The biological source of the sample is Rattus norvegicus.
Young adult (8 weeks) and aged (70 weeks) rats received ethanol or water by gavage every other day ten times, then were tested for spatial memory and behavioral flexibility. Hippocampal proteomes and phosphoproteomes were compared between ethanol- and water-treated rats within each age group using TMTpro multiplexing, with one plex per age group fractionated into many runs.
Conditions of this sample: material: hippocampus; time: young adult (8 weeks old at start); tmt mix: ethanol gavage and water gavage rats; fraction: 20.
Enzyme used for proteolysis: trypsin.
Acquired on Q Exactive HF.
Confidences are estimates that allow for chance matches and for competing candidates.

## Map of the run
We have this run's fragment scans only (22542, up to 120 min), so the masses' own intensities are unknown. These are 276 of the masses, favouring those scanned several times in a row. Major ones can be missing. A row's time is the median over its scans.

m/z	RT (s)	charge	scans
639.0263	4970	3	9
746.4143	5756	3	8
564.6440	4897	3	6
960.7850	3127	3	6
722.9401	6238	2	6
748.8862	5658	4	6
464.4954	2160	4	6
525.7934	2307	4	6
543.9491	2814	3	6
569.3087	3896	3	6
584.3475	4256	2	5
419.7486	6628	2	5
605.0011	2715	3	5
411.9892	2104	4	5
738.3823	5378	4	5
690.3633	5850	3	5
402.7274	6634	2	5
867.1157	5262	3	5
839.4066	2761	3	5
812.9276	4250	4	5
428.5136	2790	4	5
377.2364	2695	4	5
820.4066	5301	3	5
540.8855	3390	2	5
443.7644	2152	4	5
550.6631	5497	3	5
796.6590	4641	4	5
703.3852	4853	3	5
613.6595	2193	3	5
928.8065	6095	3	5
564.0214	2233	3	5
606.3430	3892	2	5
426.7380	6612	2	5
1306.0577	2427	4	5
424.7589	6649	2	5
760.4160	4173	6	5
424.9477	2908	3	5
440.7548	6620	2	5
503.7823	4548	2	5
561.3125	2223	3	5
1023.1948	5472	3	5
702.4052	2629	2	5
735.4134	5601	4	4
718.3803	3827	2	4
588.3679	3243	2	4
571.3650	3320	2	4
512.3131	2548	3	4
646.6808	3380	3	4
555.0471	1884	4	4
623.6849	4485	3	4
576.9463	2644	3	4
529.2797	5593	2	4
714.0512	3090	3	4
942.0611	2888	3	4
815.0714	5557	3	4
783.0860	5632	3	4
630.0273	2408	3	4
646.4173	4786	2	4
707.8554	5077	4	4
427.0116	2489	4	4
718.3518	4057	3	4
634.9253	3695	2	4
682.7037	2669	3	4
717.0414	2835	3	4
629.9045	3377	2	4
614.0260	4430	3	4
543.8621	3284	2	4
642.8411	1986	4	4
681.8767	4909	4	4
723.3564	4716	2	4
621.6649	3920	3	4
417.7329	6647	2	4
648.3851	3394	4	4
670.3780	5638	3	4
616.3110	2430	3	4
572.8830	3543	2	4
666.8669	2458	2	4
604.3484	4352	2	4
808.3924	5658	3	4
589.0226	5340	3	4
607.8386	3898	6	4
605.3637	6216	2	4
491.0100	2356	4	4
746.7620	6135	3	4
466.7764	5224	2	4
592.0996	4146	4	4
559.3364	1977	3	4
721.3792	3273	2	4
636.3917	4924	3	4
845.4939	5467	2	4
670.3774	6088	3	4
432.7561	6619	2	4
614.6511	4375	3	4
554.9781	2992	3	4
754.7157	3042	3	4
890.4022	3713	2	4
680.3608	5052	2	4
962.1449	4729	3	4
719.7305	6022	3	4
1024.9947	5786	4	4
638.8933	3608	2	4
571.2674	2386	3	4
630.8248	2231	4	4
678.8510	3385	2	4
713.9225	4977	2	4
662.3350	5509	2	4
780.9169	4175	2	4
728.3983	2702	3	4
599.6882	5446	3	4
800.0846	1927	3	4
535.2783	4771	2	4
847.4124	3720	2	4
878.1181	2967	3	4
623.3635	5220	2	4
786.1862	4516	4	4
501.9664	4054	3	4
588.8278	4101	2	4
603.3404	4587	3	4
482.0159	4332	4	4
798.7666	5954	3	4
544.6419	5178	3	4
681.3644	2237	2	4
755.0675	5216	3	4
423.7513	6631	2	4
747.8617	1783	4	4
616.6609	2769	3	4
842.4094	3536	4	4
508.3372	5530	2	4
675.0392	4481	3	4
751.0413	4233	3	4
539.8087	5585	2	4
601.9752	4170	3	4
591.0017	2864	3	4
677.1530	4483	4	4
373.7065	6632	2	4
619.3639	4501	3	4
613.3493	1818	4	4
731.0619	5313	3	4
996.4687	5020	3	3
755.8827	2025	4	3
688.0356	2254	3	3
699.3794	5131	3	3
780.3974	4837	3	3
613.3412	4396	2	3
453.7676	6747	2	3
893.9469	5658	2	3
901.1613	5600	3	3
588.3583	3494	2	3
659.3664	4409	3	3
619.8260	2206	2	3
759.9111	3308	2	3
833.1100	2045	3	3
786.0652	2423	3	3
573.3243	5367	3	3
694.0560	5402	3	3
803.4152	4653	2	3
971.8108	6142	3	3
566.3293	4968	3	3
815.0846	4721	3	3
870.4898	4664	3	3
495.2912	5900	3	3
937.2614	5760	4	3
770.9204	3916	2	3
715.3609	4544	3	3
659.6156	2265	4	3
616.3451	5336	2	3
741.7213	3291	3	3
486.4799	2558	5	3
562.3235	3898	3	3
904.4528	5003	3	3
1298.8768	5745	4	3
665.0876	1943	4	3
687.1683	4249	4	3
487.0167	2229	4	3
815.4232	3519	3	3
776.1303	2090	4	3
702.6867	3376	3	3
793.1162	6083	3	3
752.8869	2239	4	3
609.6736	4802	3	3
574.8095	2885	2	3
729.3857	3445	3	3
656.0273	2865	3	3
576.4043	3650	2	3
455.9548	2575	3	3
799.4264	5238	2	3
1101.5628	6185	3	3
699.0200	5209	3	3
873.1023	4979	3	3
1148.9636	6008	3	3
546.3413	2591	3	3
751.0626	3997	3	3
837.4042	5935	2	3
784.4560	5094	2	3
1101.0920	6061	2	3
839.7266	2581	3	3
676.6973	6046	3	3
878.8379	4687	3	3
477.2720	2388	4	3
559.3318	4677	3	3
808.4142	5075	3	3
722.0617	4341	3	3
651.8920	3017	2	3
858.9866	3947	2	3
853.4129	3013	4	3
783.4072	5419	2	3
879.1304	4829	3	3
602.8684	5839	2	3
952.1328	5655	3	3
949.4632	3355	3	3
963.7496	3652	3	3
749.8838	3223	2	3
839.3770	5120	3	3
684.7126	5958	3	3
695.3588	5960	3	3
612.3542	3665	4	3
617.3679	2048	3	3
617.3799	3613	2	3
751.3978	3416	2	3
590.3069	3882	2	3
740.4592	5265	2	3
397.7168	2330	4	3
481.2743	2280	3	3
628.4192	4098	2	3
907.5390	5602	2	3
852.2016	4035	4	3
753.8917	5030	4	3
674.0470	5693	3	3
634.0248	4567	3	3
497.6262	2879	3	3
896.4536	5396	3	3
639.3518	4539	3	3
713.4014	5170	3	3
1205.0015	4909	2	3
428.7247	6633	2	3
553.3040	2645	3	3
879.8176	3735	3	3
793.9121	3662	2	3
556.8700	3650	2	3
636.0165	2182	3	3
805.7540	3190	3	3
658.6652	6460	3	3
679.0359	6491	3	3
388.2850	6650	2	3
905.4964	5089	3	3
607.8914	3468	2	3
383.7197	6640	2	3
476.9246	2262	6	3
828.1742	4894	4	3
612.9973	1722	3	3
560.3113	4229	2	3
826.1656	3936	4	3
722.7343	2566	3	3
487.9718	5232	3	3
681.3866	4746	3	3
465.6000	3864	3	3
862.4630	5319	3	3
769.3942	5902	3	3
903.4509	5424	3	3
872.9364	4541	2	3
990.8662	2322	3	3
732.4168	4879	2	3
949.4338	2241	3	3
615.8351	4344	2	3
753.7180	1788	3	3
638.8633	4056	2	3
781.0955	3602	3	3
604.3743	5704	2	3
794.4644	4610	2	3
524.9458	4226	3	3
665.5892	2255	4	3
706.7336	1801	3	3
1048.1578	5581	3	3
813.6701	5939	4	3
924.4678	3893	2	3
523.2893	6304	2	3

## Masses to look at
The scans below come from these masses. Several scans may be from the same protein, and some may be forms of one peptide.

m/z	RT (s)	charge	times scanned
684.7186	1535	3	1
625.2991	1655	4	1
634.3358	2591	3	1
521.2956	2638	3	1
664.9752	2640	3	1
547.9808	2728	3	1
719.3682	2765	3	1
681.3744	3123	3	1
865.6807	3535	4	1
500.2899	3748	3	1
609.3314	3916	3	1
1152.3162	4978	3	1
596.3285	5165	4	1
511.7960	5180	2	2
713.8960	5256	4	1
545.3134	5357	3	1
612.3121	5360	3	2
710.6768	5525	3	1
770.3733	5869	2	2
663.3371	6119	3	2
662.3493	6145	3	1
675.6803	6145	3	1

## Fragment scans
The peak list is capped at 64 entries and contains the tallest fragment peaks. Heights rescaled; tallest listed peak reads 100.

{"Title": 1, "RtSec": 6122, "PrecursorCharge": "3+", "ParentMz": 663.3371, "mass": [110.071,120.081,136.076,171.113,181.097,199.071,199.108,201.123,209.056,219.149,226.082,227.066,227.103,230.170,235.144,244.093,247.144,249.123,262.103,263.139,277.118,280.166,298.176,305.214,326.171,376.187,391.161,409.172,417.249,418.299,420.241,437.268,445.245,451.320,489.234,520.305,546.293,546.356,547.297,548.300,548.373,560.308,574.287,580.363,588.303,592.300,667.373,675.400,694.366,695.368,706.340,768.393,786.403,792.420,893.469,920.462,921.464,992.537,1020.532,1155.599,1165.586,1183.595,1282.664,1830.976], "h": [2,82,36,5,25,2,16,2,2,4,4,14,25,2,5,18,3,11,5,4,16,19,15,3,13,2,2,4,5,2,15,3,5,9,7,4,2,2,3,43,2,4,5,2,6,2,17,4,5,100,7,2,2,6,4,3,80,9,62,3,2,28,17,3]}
Putative peptide: [TMTpro]-DQFPEVYVPTVFEN (99%)
Protein: Transforming protein RhoA (Rhoa, P61589)
Peak annotations: 120.08 Imm-F, 136.08 Imm-Y, 171.11 internal-PT-CO, 181.10 internal-PT-H2O, 199.11 internal-PT, 201.12 internal-TV, 219.15 internal-VF-CO, 227.10 internal-PE, 235.14 internal-VY-CO, 244.09 y2-H2O, 247.14 internal-VF, 249.12 internal-FE-CO, 262.10 y2, 263.14 internal-VY, 277.12 internal-FE, 280.17 internal-VPT-H2O, 298.18 internal-VPT, 305.21 whole tag, 326.17 internal-PEV, 376.19 internal-VFE, 391.16 y3-H2O, 409.17 y3, 420.24 b1, 445.25 internal-PTVF, 489.23 internal-PEVY, 520.31 a2, 548.30 b2, 574.29 internal-PTVFE, 588.30 internal-PEVYV, 667.37 a3, 695.37 b3, 706.34 y6, 792.42 b4, 893.47 a5, 921.46 b5, 992.54 a6, 1020.53 b6, 1155.60 a7, 1165.59 b7-H2O, 1183.60 b7, 1282.66 b8

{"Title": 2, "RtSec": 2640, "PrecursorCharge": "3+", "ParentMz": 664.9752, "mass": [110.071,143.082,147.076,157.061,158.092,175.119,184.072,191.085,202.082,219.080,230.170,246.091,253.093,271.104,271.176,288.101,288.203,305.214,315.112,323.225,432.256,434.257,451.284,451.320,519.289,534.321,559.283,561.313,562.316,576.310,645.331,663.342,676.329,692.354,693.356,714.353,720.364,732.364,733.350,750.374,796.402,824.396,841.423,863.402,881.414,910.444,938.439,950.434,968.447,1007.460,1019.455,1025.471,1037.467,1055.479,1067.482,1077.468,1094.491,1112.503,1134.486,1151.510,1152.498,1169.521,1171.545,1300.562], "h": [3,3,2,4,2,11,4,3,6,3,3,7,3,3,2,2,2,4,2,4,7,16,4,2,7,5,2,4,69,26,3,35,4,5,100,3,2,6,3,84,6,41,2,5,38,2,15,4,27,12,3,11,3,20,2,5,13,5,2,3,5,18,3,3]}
Putative peptide: [TMTpro]-EQMMNSSMSSGSGSLR (99%)
Protein: Disks large homolog 3 (Dlg3, Q62936)
Peak annotations: 158.09 y1-NH3, 175.12 y1, 184.07 internal-NS-H2O, 191.09 internal-SM-CO, 202.08 internal-NS, 219.08 internal-SM, 246.09 internal-MN, 271.18 y2-NH3, 288.20 y2, 305.21 whole tag, 432.26 y4, 434.26 b1, 519.29 y5, 534.32 a2, 559.28 y6-NH3, 562.32 b2, 576.31 y6, 645.33 y7-H2O, 663.34 y7, 676.33 b3-NH3, 693.36 b3, 732.36 y8-H2O, 733.35 y8-NH3, 750.37 y8, 796.40 a4, 824.40 b4, 863.40 y9-H2O, 881.41 y9, 910.44 a5, 938.44 b5, 950.43 y10-H2O, 968.45 y10, 1007.46 b6-H2O, 1025.47 b6, 1037.47 y11-H2O, 1055.48 y11, 1094.49 b7-H2O, 1112.50 b7, 1151.51 y12-H2O, 1152.50 y12-NH3, 1169.52 y12, 1300.56 y13

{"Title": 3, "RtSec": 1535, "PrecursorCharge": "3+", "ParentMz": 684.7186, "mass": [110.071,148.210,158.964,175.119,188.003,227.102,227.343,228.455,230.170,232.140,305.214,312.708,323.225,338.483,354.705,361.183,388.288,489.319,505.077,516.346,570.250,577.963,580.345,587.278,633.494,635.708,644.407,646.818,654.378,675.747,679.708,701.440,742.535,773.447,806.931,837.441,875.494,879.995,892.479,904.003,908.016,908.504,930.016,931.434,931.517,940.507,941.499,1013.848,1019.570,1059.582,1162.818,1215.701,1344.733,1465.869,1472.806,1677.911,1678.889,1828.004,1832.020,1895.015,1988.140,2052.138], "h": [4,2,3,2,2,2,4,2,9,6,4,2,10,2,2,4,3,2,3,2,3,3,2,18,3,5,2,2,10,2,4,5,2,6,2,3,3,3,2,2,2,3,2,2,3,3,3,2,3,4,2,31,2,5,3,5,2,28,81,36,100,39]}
Putative peptide: M[Oxidation]K[TMTpro]QEPVK[TMTpro]PEEGR (99%)
Protein: Transforming protein RhoA (Rhoa, P61589)
Peak annotations: 175.12 y1, 232.14 y2, 305.21 whole tag, 354.71 b3++, 361.18 y3, 516.35 b2-CH4SO, 570.25 y5-NH3, 580.35 b2, 587.28 y5, 635.71 y11+++, 644.41 b3-CH4SO, 773.45 b8-NH3++, 837.44 b4, 1215.70 y8, 1344.73 y9, 1465.87 b7, 1472.81 y10, 2052.14 parent

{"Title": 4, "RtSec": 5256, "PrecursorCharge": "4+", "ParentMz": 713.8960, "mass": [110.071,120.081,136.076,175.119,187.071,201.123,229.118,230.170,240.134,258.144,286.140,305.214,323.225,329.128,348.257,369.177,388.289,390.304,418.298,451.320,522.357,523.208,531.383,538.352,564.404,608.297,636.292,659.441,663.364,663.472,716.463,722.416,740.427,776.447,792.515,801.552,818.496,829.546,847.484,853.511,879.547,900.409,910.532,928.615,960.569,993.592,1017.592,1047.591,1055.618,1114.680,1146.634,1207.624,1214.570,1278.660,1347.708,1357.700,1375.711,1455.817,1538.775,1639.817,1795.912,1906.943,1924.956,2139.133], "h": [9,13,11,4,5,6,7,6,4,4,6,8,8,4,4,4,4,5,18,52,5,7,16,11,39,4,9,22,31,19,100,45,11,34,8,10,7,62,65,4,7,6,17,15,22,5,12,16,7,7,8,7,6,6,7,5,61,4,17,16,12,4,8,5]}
Putative peptide: [TMTpro]-ILQGLVEGVTYPAC[Carbamidomethyl]HGIW[Oxidation]SK[TMTpro] (90%)
Protein: Vesicular glutamate transporter 1 (Slc17a7, Q62634) (or a close relative)
Peak annotations: 110.07 Imm-H, 136.08 Imm-Y, 187.07 internal-EG, 201.12 internal-VT, 229.12 internal-VE, 240.13 internal-GVT-H2O, 258.14 internal-GVT, 286.14 internal-VEG, 305.21 whole tag, 329.13 internal-PAC[Carbamidomethyl], 390.30 a1, 418.30 b1, 451.32 y1, 523.21 internal-PAC[Carbamidomethyl]HG, 531.38 b2, 538.35 y2, 636.29 internal-PAC[Carbamidomethyl]HGI, 659.44 b3, 716.46 b4, 722.42 y3-H2O, 740.43 y3, 801.55 a5, 829.55 b5, 853.51 y4, 910.53 y5, 928.62 b6, 1047.59 y6, 1114.68 b8, 1207.62 y7, 1278.66 y8, 1357.70 y9-H2O, 1375.71 y9, 1538.78 y10, 1639.82 y11, 1795.91 y13, 1906.94 y14-H2O, 1924.96 y14

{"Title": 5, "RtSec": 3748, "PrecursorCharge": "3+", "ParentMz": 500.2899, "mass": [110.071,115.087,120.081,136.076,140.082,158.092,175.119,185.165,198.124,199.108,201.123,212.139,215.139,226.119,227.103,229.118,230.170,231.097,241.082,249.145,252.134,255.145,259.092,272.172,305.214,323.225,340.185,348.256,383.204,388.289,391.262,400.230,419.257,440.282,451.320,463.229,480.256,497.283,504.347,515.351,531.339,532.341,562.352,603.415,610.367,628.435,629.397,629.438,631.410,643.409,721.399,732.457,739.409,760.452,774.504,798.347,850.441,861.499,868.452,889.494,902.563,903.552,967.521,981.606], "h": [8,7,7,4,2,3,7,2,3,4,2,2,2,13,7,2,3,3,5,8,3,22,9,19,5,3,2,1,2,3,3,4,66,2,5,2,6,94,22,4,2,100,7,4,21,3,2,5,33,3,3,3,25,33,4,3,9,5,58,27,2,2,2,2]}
Putative peptide: [TMTpro]-NLVEELPQPR (99%)
Protein: Large ribosomal subunit protein uL13m (Mrpl13, F7FDQ1)
Peak annotations: 158.09 y1-NH3, 175.12 y1, 198.12 internal-PQ-CO, 201.12 internal-VE-CO, 226.12 internal-PQ, 229.12 internal-VE, 231.10 internal-EE-CO, 241.08 internal-EE-H2O, 249.15 y4++, 255.15 y2-NH3, 259.09 internal-EE, 272.17 y2, 305.21 whole tag, 340.19 internal-ELP, 383.20 y3-NH3, 391.26 a1, 400.23 y3, 419.26 b1, 480.26 y4-NH3, 497.28 y4, 504.35 a2, 532.34 b2, 603.42 a3, 610.37 y5, 631.41 b3, 721.40 y6-H2O, 732.46 a4, 739.41 y6, 760.45 b4, 850.44 y7-H2O, 861.50 a5, 868.45 y7, 889.49 b5, 967.52 y8

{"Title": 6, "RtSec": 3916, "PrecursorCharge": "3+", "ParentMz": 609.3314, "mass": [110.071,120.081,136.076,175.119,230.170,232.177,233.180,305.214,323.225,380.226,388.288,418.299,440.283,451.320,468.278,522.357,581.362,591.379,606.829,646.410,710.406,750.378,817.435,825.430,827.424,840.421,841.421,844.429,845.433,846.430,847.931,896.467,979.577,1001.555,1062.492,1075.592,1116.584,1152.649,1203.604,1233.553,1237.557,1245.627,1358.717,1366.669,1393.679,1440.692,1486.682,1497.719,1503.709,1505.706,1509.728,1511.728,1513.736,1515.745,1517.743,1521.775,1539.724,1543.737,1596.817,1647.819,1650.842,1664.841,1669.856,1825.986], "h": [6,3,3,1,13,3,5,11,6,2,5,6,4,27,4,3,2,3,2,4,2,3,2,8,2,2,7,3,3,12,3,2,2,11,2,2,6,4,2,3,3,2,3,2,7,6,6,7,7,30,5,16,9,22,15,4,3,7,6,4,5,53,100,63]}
Putative peptide: [TMTpro]-YIEDAIGESAK[TMTpro] with a sodium ion in place of a proton (+21.982 Da) (unlocalised) (40%)
Protein: Vesicular glutamate transporter 1 (Slc17a7, Q62634), if the peptide is right
Peak annotations: 136.08 Imm-Y, 305.21 whole tag, 440.28 a1, 451.32 y1, 468.28 b1, 522.36 y2, 581.36 b2, 591.38 y3-H2O, 710.41 b3, 817.44 y5, 825.43 b4, 896.47 b5, 1001.56 y7, 1116.58 y8, 1245.63 y9, 1358.72 y10, 1825.99 parent

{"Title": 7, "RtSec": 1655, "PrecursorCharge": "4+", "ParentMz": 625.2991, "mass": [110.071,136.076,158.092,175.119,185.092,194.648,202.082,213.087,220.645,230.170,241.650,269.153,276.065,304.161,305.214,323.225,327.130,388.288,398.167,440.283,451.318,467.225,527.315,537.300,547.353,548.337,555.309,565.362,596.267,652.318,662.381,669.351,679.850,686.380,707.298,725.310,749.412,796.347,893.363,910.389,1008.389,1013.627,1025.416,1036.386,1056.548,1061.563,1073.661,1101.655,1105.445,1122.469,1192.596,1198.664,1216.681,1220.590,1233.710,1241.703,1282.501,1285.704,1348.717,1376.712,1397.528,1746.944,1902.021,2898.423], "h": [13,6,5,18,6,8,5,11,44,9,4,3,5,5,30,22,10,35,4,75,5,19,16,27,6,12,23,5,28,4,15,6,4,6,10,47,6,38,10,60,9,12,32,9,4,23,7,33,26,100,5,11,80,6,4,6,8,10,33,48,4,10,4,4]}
Putative peptide: [TMTpro]-YSNK[TMTpro]DC[Carbamidomethyl]PDNAEEYER (99%)
Protein: a variant or close relative of Cytoplasmic FMR1-interacting protein (Cyfip2, A0A0G2JT63)
Peak annotations: 136.08 Imm-Y, 158.09 y1-NH3, 175.12 y1, 185.09 internal-PD-CO, 202.08 internal-SN, 213.09 internal-PD, 276.07 internal-DC[Carbamidomethyl], 304.16 y2, 305.21 whole tag, 327.13 internal-PDN, 398.17 internal-PDNA, 440.28 a1, 467.23 y3, 527.32 a2, 537.30 b2-H2O, 547.35 internal-NK[TMTpro], 548.34 internal-K[TMTpro]D, 555.31 b2, 596.27 y4, 662.38 internal-NK[TMTpro]D, 669.35 b3, 679.85 b6-H2O++, 707.30 y5-H2O, 725.31 y5, 749.41 internal-SNK[TMTpro]D, 796.35 y6, 893.36 y7-NH3, 910.39 y7, 1008.39 y8-NH3, 1025.42 y8, 1073.66 a4, 1101.66 b4, 1105.45 y9-NH3, 1122.47 y9, 1198.66 b5-H2O, 1216.68 b5, 1282.50 y10, 1348.72 a6, 1376.71 b6, 1397.53 y11

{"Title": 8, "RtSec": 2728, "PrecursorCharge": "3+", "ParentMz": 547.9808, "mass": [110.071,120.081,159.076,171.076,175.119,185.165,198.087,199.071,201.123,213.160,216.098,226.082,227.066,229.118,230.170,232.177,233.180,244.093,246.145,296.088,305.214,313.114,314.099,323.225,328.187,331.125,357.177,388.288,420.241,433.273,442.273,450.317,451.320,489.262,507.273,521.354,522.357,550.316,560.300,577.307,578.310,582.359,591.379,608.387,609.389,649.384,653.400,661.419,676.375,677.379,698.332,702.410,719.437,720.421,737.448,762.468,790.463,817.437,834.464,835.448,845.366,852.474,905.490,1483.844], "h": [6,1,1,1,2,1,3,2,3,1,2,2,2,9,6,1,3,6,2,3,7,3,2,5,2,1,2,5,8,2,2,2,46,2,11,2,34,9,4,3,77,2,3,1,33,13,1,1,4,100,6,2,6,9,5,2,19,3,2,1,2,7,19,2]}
Putative peptide: [TMTpro]-DSAVLDQSAK[TMTpro] (99%)
Protein: Rab11 family-interacting protein 5 (Rab11fip5, A0A0G2K1W1)
Peak annotations: 159.08 internal-SA, 185.17 internal-VL-CO, 198.09 internal-QS-H2O, 201.12 internal-LD-CO, 213.16 internal-VL, 216.10 internal-QS, 229.12 internal-LD, 244.09 internal-DQ, 305.21 whole tag, 313.11 internal-DQS-H2O, 328.19 internal-VLD, 331.13 internal-DQS, 357.18 internal-LDQ, 420.24 b1, 451.32 y1, 489.26 b2-H2O, 507.27 b2, 522.36 y2, 550.32 a3, 560.30 b3-H2O, 578.31 b3, 591.38 y3-H2O, 609.39 y3, 649.38 a4, 677.38 b4, 719.44 y4-H2O, 720.42 y4-NH3, 737.45 y4, 762.47 a5, 790.46 b5, 834.46 y5-H2O, 835.45 y5-NH3, 852.47 y5, 905.49 b6

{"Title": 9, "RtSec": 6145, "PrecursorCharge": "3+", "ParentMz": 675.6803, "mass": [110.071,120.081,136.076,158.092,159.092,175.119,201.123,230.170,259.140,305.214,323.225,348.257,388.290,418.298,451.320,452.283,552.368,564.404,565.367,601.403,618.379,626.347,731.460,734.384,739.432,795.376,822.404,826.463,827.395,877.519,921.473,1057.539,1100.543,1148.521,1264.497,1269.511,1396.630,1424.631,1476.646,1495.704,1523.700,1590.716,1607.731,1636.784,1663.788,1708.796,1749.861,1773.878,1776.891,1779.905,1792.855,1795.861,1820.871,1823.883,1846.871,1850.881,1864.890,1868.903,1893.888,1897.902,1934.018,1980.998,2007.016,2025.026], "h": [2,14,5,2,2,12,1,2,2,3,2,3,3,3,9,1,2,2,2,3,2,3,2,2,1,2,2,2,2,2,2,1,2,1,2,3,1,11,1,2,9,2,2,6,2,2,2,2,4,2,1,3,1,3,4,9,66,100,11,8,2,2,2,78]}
Putative peptide: no confident match

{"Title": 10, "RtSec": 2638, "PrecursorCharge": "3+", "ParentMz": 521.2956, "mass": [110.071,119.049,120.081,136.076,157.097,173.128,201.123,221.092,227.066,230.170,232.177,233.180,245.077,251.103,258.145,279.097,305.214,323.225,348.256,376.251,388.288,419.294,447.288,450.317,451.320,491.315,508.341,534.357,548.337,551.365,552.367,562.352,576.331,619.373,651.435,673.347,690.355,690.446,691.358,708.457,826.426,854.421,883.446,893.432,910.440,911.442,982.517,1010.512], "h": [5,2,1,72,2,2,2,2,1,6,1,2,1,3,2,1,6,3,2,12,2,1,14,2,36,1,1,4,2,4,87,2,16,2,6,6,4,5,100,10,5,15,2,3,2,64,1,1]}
Putative peptide: [TMTpro]-AAEDYGVTK[TMTpro] (99%)
Protein: Transgelin (Tagln, P31232)
Peak annotations: 136.08 Imm-Y, 157.10 internal-GV, 173.13 internal-VT-CO, 201.12 internal-VT, 221.09 internal-YG, 227.07 internal-ED-H2O, 245.08 internal-ED, 251.10 internal-DY-CO, 258.15 internal-GVT, 279.10 internal-DY, 305.21 whole tag, 348.26 a1, 376.25 b1, 419.29 a2, 447.29 b2, 451.32 y1, 534.36 y2-H2O, 548.34 a3, 552.37 y2, 576.33 b3, 651.44 y3, 673.35 b4-H2O, 690.45 y4-H2O, 691.36 b4, 708.46 y4, 826.43 a5, 854.42 b5, 883.45 a6, 893.43 b6-H2O, 911.44 b6, 982.52 a7, 1010.51 b7

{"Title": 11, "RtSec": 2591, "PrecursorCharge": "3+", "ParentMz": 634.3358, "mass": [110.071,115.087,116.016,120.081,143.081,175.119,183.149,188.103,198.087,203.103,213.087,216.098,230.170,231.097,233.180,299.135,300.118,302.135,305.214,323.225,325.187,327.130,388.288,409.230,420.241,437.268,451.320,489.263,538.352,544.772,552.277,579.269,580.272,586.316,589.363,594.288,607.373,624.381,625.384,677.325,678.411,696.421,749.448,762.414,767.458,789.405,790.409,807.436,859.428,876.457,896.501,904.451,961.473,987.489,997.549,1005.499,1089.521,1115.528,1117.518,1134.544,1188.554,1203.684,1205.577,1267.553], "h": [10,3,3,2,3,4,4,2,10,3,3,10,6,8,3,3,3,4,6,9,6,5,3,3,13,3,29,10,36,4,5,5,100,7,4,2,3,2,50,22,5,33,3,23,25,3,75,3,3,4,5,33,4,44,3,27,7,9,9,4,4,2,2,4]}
Putative peptide: [TMTpro]-DC[Carbamidomethyl]PLNTEAASSK[TMTpro] (99%)
Protein: AP-1 complex subunit beta-1 (Ap1b1, P52303)
Peak annotations: 115.09 internal-AA-CO, 143.08 internal-AA, 188.10 internal-NT-CO, 198.09 internal-NT-H2O, 203.10 internal-TE-CO, 213.09 internal-TE-H2O, 216.10 internal-NT, 231.10 internal-TE, 302.14 internal-TEA, 305.21 whole tag, 325.19 internal-PLN, 420.24 b1, 451.32 y1, 538.35 y2, 552.28 a2, 580.27 b2, 607.37 y3-H2O, 625.38 y3, 677.33 b3, 678.41 y4-H2O, 696.42 y4, 749.45 y5-H2O, 762.41 a4, 767.46 y5, 790.41 b4, 876.46 a5, 896.50 y6, 904.45 b5, 987.49 b6-H2O, 997.55 y7, 1005.50 b6, 1117.52 b7-NH3, 1134.54 b7, 1188.55 b8-NH3, 1205.58 b8

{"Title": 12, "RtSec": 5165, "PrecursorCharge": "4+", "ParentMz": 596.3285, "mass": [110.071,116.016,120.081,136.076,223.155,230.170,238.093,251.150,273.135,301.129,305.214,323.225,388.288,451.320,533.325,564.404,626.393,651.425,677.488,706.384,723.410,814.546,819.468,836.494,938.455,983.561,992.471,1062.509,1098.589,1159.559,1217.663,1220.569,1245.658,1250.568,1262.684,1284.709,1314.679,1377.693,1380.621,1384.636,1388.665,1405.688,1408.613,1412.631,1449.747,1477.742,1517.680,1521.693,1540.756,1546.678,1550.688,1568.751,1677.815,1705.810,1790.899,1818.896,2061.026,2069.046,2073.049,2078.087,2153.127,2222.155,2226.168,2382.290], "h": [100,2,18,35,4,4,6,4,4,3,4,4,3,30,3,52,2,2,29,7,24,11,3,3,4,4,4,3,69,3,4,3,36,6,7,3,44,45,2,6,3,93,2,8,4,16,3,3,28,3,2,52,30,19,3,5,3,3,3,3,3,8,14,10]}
Putative peptide: [TMTpro]-RFDLFDFC[Carbamidomethyl]YHLLK[TMTpro] (99%)
Protein: Cytoplasmic FMR1-interacting protein (Cyfip2, A0A0G2JT63)
Peak annotations: 110.07 Imm-H, 120.08 Imm-F, 136.08 Imm-Y, 223.16 internal-HL-CO, 251.15 internal-HL, 273.14 internal-YH-CO, 301.13 internal-YH, 305.21 whole tag, 451.32 y1, 564.40 y2, 677.49 y3, 706.38 b3-NH3, 723.41 b3, 814.55 y4, 819.47 b4-NH3, 836.49 b4, 983.56 b5, 1098.59 b6, 1217.66 a7, 1245.66 b7, 1284.71 y7, 1377.69 a8, 1388.67 b8-NH3, 1405.69 b8, 1540.76 a9, 1568.75 b9, 1677.82 a10, 1705.81 b10, 1790.90 a11, 1818.90 b11, 2382.29 parent

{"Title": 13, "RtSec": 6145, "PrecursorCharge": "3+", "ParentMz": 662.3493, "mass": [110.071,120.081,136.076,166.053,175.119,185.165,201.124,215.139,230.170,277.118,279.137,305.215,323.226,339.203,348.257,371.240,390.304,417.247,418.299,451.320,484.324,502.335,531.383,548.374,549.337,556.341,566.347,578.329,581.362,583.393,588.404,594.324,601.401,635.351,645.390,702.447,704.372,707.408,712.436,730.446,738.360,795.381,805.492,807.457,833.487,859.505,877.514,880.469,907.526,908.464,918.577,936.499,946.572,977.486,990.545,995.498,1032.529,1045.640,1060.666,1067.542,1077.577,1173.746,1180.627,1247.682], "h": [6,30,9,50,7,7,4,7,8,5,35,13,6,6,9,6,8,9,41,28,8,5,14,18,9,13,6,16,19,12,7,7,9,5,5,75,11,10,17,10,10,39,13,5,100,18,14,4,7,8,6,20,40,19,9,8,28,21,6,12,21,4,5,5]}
Putative peptide: unassigned

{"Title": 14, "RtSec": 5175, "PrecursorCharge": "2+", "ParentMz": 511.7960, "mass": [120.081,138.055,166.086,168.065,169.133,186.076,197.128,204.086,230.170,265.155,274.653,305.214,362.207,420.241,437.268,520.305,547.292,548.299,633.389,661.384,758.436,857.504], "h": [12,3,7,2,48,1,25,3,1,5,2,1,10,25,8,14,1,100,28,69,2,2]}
Putative peptide: not identified

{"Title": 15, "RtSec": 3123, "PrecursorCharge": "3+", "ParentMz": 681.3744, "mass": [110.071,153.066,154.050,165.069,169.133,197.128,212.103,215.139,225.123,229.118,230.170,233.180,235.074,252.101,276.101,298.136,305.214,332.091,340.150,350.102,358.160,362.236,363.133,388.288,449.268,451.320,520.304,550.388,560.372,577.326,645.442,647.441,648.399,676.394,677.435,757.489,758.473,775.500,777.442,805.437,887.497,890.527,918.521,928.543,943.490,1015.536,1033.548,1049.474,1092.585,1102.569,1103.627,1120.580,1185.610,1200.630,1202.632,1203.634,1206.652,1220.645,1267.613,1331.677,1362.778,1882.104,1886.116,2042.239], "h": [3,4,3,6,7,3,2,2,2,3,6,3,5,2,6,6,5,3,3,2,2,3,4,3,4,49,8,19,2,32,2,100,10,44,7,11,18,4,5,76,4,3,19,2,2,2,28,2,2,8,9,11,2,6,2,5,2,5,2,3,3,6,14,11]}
Putative peptide: [TMTpro]-GSAGVELN[Deamidated]SM[Oxidation]QPVK[TMTpro] (99%)
Protein: Solute carrier family 2, facilitated glucose transporter member 3 (Slc2a3, Q07647)
Peak annotations: 169.13 internal-PV-CO, 197.13 internal-PV, 229.12 internal-VE, 235.07 internal-SM[Oxidation], 276.10 internal-M[Oxidation]Q, 305.21 whole tag, 332.09 internal-N[Deamidated]SM[Oxidation]-H2O, 340.15 internal-ELN[Deamidated]-H2O, 350.10 internal-N[Deamidated]SM[Oxidation], 358.16 internal-ELN[Deamidated], 362.24 b1, 363.13 internal-SM[Oxidation]Q, 449.27 b2, 451.32 y1, 520.30 b3, 550.39 y2, 577.33 b4, 647.44 y3, 648.40 a5, 676.39 b5, 757.49 y4-H2O, 758.47 y4-NH3, 775.50 y4, 777.44 a6, 805.44 b6, 890.53 a7, 918.52 b7, 1015.54 b8-H2O, 1033.55 b8, 1092.59 a9, 1102.57 b9-H2O, 1120.58 b9, 1220.65 y8-NH3, 1267.61 b10, 1331.68 b11-CH4SO

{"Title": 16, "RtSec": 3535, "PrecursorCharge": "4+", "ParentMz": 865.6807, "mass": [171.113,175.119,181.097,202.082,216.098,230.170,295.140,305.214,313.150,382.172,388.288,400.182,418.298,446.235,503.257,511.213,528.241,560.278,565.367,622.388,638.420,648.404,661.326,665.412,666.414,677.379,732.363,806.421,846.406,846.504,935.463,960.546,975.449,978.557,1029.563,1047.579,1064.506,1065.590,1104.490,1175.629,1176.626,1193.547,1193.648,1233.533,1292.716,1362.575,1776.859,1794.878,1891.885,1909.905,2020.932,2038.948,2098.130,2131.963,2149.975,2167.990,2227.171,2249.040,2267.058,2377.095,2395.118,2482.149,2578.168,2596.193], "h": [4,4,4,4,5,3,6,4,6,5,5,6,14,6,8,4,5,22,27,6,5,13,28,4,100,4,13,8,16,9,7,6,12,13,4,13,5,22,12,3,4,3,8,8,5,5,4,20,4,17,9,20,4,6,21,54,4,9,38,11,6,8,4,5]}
Putative peptide: [TMTpro]-LFTPTNSQVEEDK[TMTpro]EEEENATGGPSSR (99%)
Protein: Rab11 family-interacting protein 5 (Rab11fip5, A0A0G2K1W1)
Peak annotations: 175.12 y1, 202.08 internal-NS, 216.10 internal-TN, 295.14 internal-PTN-H2O, 305.21 whole tag, 313.15 internal-PTN, 400.18 internal-PTNS, 418.30 b1, 446.24 y4, 503.26 y5, 528.24 internal-PTNSQ, 560.28 y6, 565.37 b2, 638.42 a3, 648.40 b3-H2O, 661.33 y7, 666.41 b3, 677.38 internal-EDK[TMTpro], 732.36 y8, 806.42 internal-EEDK[TMTpro], 846.41 y9, 846.50 b5-H2O, 960.55 b6-H2O, 975.45 y10, 978.56 b6, 1047.58 b7-H2O, 1065.59 b7, 1104.49 y11, 1175.63 b8-H2O, 1176.63 b8-NH3, 1193.65 b8, 1233.53 y12, 1292.72 b9, 1362.58 y13, 1776.86 y14-H2O, 1794.88 y14, 1891.89 y15-H2O, 1909.91 y15, 2020.93 y16-H2O, 2038.95 y16, 2098.13 b13, 2149.98 y17-H2O, 2167.99 y17, 2227.17 b14, 2249.04 y18-H2O, 2267.06 y18, 2377.10 y19-H2O, 2395.12 y19, 2482.15 y20, 2578.17 y21-H2O, 2596.19 y21

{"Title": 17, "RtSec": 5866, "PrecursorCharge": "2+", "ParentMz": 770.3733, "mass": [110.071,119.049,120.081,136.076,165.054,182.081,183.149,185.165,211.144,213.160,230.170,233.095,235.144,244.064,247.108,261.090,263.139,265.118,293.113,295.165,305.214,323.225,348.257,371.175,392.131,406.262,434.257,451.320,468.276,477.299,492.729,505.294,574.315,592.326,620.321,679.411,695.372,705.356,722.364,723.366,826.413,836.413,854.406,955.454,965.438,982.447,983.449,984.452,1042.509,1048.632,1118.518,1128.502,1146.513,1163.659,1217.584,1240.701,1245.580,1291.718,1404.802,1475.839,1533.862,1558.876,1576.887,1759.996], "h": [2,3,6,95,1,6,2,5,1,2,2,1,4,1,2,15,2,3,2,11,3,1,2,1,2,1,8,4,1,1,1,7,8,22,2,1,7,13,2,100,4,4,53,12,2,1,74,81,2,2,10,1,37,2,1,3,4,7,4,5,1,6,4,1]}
Putative peptide: [TMTpro]-EASMMEYVLY (99%)
Protein: a variant or close relative of Cytoplasmic FMR1-interacting protein (Cyfip2, A0A0G2JT63)
Peak annotations: 136.08 Imm-Y, 182.08 y1, 185.17 internal-VL-CO, 213.16 internal-VL, 233.10 internal-ME-CO, 235.14 internal-YV-CO, 261.09 internal-ME, 263.14 internal-YV, 265.12 internal-EY-CO, 293.11 internal-EY, 295.17 y2, 305.21 whole tag, 392.13 internal-MME, 406.26 a1, 434.26 b1, 477.30 a2, 505.29 b2, 574.32 b3-H2O, 592.33 b3, 695.37 a4, 705.36 b4-H2O, 723.37 b4, 826.41 a5, 854.41 b5, 955.45 a6, 965.44 b6-H2O, 983.45 b6, 984.45 b6 isotope, 1118.52 a7, 1128.50 b7-H2O, 1146.51 b7, 1217.58 a8, 1245.58 b8

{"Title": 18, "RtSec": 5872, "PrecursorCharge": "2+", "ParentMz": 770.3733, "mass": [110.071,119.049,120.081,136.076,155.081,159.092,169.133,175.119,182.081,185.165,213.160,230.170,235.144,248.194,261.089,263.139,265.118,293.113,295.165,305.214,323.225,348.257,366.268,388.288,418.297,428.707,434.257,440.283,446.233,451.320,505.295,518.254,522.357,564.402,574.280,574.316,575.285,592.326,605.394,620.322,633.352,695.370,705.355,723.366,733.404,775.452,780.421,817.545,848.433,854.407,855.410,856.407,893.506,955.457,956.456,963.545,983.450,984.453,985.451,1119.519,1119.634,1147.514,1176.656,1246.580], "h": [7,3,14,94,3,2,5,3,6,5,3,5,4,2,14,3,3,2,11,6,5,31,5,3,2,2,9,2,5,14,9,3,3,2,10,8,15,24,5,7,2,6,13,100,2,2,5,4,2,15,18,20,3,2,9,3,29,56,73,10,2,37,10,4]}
Same precursor as scan 17 and at about the same time. The peaks in common include that scan's b1, b2, b3, b4, b5, b6, y1 and y2.
Putative peptide: [TMTpro]-EASMMEYVLY (99%)
Protein: a variant or close relative of Cytoplasmic FMR1-interacting protein (Cyfip2, A0A0G2JT63)
Peak annotations: 136.08 Imm-Y, 182.08 y1, 185.17 internal-VL-CO, 213.16 internal-VL, 235.14 internal-YV-CO, 261.09 internal-ME, 263.14 internal-YV, 265.12 internal-EY-CO, 293.11 internal-EY, 295.17 y2, 305.21 whole tag, 434.26 b1, 505.30 b2, 574.32 b3-H2O, 592.33 b3, 695.37 a4, 705.36 b4-H2O, 723.37 b4, 854.41 b5, 955.46 a6, 983.45 b6

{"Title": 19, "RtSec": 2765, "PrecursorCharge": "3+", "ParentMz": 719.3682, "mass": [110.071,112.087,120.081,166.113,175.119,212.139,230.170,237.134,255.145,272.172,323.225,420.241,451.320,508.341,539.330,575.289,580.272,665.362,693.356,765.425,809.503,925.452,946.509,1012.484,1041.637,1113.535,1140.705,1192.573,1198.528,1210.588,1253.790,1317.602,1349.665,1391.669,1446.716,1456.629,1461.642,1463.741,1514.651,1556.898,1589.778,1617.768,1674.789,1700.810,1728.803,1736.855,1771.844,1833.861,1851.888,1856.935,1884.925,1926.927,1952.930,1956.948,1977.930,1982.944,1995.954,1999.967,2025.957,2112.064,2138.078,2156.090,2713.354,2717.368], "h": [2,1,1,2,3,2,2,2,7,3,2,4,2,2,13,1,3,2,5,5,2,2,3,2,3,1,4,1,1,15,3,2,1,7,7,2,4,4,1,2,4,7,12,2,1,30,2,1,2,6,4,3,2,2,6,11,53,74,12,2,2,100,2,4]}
Putative peptide: [TMTpro]-DC[Carbamidomethyl]LPRPTSC[Carbamidomethyl]PEGPIPR (99%)
Protein: Rab11 family-interacting protein 5 (Rab11fip5, A0A0G2K1W1)
Peak annotations: 112.09 Imm-R-NH3, 175.12 y1, 255.15 y2-NH3, 272.17 y2, 420.24 b1, 539.33 y5, 580.27 b2, 665.36 a3, 693.36 b3, 765.43 y7, 925.45 y8, 946.51 b5, 1012.48 y9, 1113.54 y10, 1192.57 y11-H2O, 1210.59 y11, 1349.67 y12-NH3, 1391.67 b9, 1446.72 y13-NH3, 1463.74 y13, 1589.78 a11, 1617.77 b11, 1674.79 b12, 1736.86 y15, 1771.84 b13, 1856.94 a14, 1884.93 b14, 2156.09 parent

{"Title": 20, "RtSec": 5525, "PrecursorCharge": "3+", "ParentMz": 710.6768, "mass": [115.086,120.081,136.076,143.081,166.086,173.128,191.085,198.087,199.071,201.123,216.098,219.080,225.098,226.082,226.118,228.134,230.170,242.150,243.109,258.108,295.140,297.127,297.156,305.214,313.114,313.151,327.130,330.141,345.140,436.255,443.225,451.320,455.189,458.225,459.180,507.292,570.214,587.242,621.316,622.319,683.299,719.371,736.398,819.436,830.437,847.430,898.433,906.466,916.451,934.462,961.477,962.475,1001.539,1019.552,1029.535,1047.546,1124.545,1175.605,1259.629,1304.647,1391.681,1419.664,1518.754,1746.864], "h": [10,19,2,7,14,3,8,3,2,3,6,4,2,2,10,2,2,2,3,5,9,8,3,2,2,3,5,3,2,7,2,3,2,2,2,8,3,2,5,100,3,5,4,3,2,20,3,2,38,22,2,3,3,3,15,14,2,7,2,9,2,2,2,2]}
Putative peptide: [TMTpro]-MADPQSIQESQNLSMF (99%)
Protein: Cytoplasmic FMR1-interacting protein (Cyfip2, A0A0G2JT63)
Peak annotations: 120.08 Imm-F, 166.09 y1, 173.13 internal-SI-CO, 191.09 internal-SM-CO, 198.09 internal-QS-H2O, 201.12 internal-SI, 216.10 internal-QS, 219.08 internal-SM, 226.12 internal-PQ, 228.13 internal-NL, 242.15 internal-IQ, 243.11 internal-QN, 258.11 internal-QE, 295.14 internal-PQS-H2O, 297.13 y2, 305.21 whole tag, 313.15 internal-PQS, 327.13 internal-QES-H2O, 330.14 internal-SQN, 345.14 internal-QES, 436.26 b1, 443.23 internal-SQNL, 458.23 internal-SIQE, 459.18 internal-ESQN, 507.29 b2, 622.32 b3, 719.37 b4, 819.44 a5, 847.43 b5, 906.47 a6, 916.45 b6-H2O, 934.46 b6, 1019.55 a7, 1029.54 b7-H2O, 1047.55 b7, 1175.61 b8, 1304.65 b9, 1391.68 b10, 1746.86 b13

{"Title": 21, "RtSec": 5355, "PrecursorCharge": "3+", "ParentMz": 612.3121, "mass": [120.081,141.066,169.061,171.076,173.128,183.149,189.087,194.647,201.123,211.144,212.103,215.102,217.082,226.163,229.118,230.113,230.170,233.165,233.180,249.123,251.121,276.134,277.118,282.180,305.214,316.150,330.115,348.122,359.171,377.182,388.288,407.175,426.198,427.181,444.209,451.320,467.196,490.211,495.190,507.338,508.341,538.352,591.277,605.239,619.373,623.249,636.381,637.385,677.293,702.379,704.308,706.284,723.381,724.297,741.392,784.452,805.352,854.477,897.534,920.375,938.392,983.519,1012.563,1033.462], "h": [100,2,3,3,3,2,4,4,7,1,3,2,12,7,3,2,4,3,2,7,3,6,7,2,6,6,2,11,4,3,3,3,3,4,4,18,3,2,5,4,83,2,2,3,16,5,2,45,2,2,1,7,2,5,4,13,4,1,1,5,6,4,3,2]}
Putative peptide: TDMFQTVDLFEGK[TMTpro] (99%)
Protein: Transgelin (Tagln, P31232)
Peak annotations: 120.08 Imm-F, 173.13 internal-TV-CO, 189.09 a2, 201.12 internal-TV, 212.10 internal-QT-H2O, 215.10 internal-VD, 217.08 b2, 226.16 y1++, 229.12 internal-DL, 230.11 internal-QT, 249.12 internal-FE-CO, 276.13 internal-FQ, 277.12 internal-FE, 305.21 whole tag, 316.15 internal-TVD, 330.12 b3-H2O, 348.12 b3, 359.17 internal-FQT-H2O, 377.18 internal-FQT, 407.18 internal-MFQ, 444.21 internal-QTVD, 451.32 y1, 467.20 a4, 495.19 b4, 508.34 y2, 605.24 b5-H2O, 619.37 y3-H2O, 623.25 b5, 637.39 y3, 706.28 b6-H2O, 724.30 b6, 784.45 y4, 805.35 b7-H2O, 897.53 y5, 920.38 b8-H2O, 938.39 b8, 1012.56 y6, 1033.46 b9-H2O

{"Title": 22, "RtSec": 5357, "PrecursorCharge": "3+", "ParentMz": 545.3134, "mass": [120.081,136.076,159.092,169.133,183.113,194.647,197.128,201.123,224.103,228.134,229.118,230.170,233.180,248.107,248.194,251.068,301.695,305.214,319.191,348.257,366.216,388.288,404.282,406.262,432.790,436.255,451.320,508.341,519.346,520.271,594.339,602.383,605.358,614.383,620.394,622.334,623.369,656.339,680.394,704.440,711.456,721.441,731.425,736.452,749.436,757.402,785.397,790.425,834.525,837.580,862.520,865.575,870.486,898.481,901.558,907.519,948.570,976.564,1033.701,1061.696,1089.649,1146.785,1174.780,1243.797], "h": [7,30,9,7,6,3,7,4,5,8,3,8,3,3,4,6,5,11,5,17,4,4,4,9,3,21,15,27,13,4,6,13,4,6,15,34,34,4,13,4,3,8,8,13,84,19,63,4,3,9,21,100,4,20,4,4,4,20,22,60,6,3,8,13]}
Putative peptide: [TMTpro]-MWYLLDGK[TMTpro] (99%)
Protein: Large ribosomal subunit protein uL13m (Mrpl13, F7FDQ1)
Peak annotations: 136.08 Imm-Y, 159.09 Imm-W, 305.21 whole tag, 436.26 b1, 451.32 y1, 508.34 y2, 594.34 a2, 605.36 y3-H2O, 622.33 b2, 623.37 y3, 736.45 y4, 757.40 a3, 785.40 b3, 870.49 a4, 898.48 b4

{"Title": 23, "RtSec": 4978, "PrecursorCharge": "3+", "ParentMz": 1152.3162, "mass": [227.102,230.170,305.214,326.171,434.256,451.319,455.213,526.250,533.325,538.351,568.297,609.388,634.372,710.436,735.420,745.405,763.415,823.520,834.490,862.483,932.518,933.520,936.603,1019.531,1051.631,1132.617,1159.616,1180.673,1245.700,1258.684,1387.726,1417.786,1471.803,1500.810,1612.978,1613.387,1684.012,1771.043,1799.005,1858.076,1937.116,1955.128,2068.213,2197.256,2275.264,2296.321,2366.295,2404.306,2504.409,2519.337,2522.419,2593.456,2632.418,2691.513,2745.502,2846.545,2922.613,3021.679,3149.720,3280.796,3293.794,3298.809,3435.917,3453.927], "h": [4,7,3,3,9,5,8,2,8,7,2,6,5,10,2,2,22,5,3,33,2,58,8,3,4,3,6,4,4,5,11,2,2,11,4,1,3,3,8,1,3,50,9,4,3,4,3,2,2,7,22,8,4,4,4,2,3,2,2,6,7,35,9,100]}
Putative peptide: [TMTpro]-EVTEVAPEVEIPSSAK[TMTpro]EDLLTASK[TMTpro] (99%)
Protein: Microtubule-associated protein (Map2, A0A8I6GHK9)
Peak annotations: 227.10 internal-PE, 305.21 whole tag, 326.17 internal-PEV, 434.26 b1, 451.32 y1, 455.21 internal-PEVE, 533.33 b2, 538.35 y2, 568.30 internal-PEVEI, 609.39 y3, 634.37 b3, 710.44 y4, 735.42 a4, 745.41 b4-H2O, 763.42 b4, 823.52 y5, 834.49 a5, 862.48 b5, 933.52 b6, 936.60 y6, 1051.63 y7, 1159.62 b8, 1180.67 y8, 1258.68 b9, 1387.73 b10, 1500.81 b11, 1612.98 y9, 1684.01 y10, 1771.04 y11, 1858.08 y12, 1937.12 y13-H2O, 1955.13 y13, 2068.21 y14, 2197.26 y15, 2275.26 b16, 2296.32 y16, 2404.31 b17, 2504.41 y18-H2O, 2519.34 b18, 2522.42 y18, 2593.46 y19, 2632.42 b19, 2745.50 b20, 2846.55 b21, 2922.61 y22, 3021.68 y23

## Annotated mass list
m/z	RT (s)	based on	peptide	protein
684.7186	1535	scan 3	M[Oxidation]K[TMTpro]QEPVK[TMTpro]PEEGR	Rhoa
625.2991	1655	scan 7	[TMTpro]-YSNK[TMTpro]DC[Carbamidomethyl]PDNAEEYER	a variant or close relative of Cyfip2
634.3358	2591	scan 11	[TMTpro]-DC[Carbamidomethyl]PLNTEAASSK[TMTpro]	Ap1b1
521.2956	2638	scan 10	[TMTpro]-AAEDYGVTK[TMTpro]	Tagln
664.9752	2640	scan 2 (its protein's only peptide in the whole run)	[TMTpro]-EQMMNSSMSSGSGSLR	Dlg3 (rests on one peptide)
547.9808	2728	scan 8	[TMTpro]-DSAVLDQSAK[TMTpro]	Rab11fip5
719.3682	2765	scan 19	[TMTpro]-DC[Carbamidomethyl]LPRPTSC[Carbamidomethyl]PEGPIPR	Rab11fip5
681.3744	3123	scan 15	[TMTpro]-GSAGVELN[Deamidated]SM[Oxidation]QPVK[TMTpro]	Slc2a3
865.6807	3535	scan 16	[TMTpro]-LFTPTNSQVEEDK[TMTpro]EEEENATGGPSSR	Rab11fip5
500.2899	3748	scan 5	[TMTpro]-NLVEELPQPR	Mrpl13
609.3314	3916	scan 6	[TMTpro]-YIEDAIGESAK[TMTpro] with a sodium ion in place of a proton (+21.982 Da) (unlocalised) (only a guess)	Slc17a7, if the peptide is right
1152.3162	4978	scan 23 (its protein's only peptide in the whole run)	[TMTpro]-EVTEVAPEVEIPSSAK[TMTpro]EDLLTASK[TMTpro]	Map2 (rests on one peptide)
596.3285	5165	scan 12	[TMTpro]-RFDLFDFC[Carbamidomethyl]YHLLK[TMTpro]	Cyfip2
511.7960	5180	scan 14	unassigned	-
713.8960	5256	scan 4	[TMTpro]-ILQGLVEGVTYPAC[Carbamidomethyl]HGIW[Oxidation]SK[TMTpro]	Slc17a7 (or a close relative)
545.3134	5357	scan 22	[TMTpro]-MWYLLDGK[TMTpro]	Mrpl13
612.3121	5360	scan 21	TDMFQTVDLFEGK[TMTpro]	Tagln
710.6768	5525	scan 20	[TMTpro]-MADPQSIQESQNLSMF	Cyfip2
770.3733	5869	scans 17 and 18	[TMTpro]-EASMMEYVLY	a variant or close relative of Cyfip2
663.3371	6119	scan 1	[TMTpro]-DQFPEVYVPTVFEN	Rhoa
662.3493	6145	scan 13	unassigned	-
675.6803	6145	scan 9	unassigned	-

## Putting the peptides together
- Scans 1 and 3: 2 peptides of Transforming protein RhoA (Rhoa, P61589). These scans cover residues 28-41 and 134-145 of its 193 residues.
- Scans 5 and 22: 2 peptides of Large ribosomal subunit protein uL13m (Mrpl13, F7FDQ1). These scans cover residues 17-24 and 140-149 of its 178 residues.
- Scans 7, 12, 17, 18 and 20: 4 peptides of Cytoplasmic FMR1-interacting protein (Cyfip2, A0A0G2JT63) or of its close relatives.
- Scans 8, 16 and 19: 3 peptides of Rab11 family-interacting protein 5 (Rab11fip5, A0A0G2K1W1). These scans cover residues 890-915, 974-989 and 1251-1260 of its 1317 residues.
- Scans 10 and 21: 2 peptides of Transgelin (Tagln, P31232). These scans cover residues 100-121 of its 201 residues.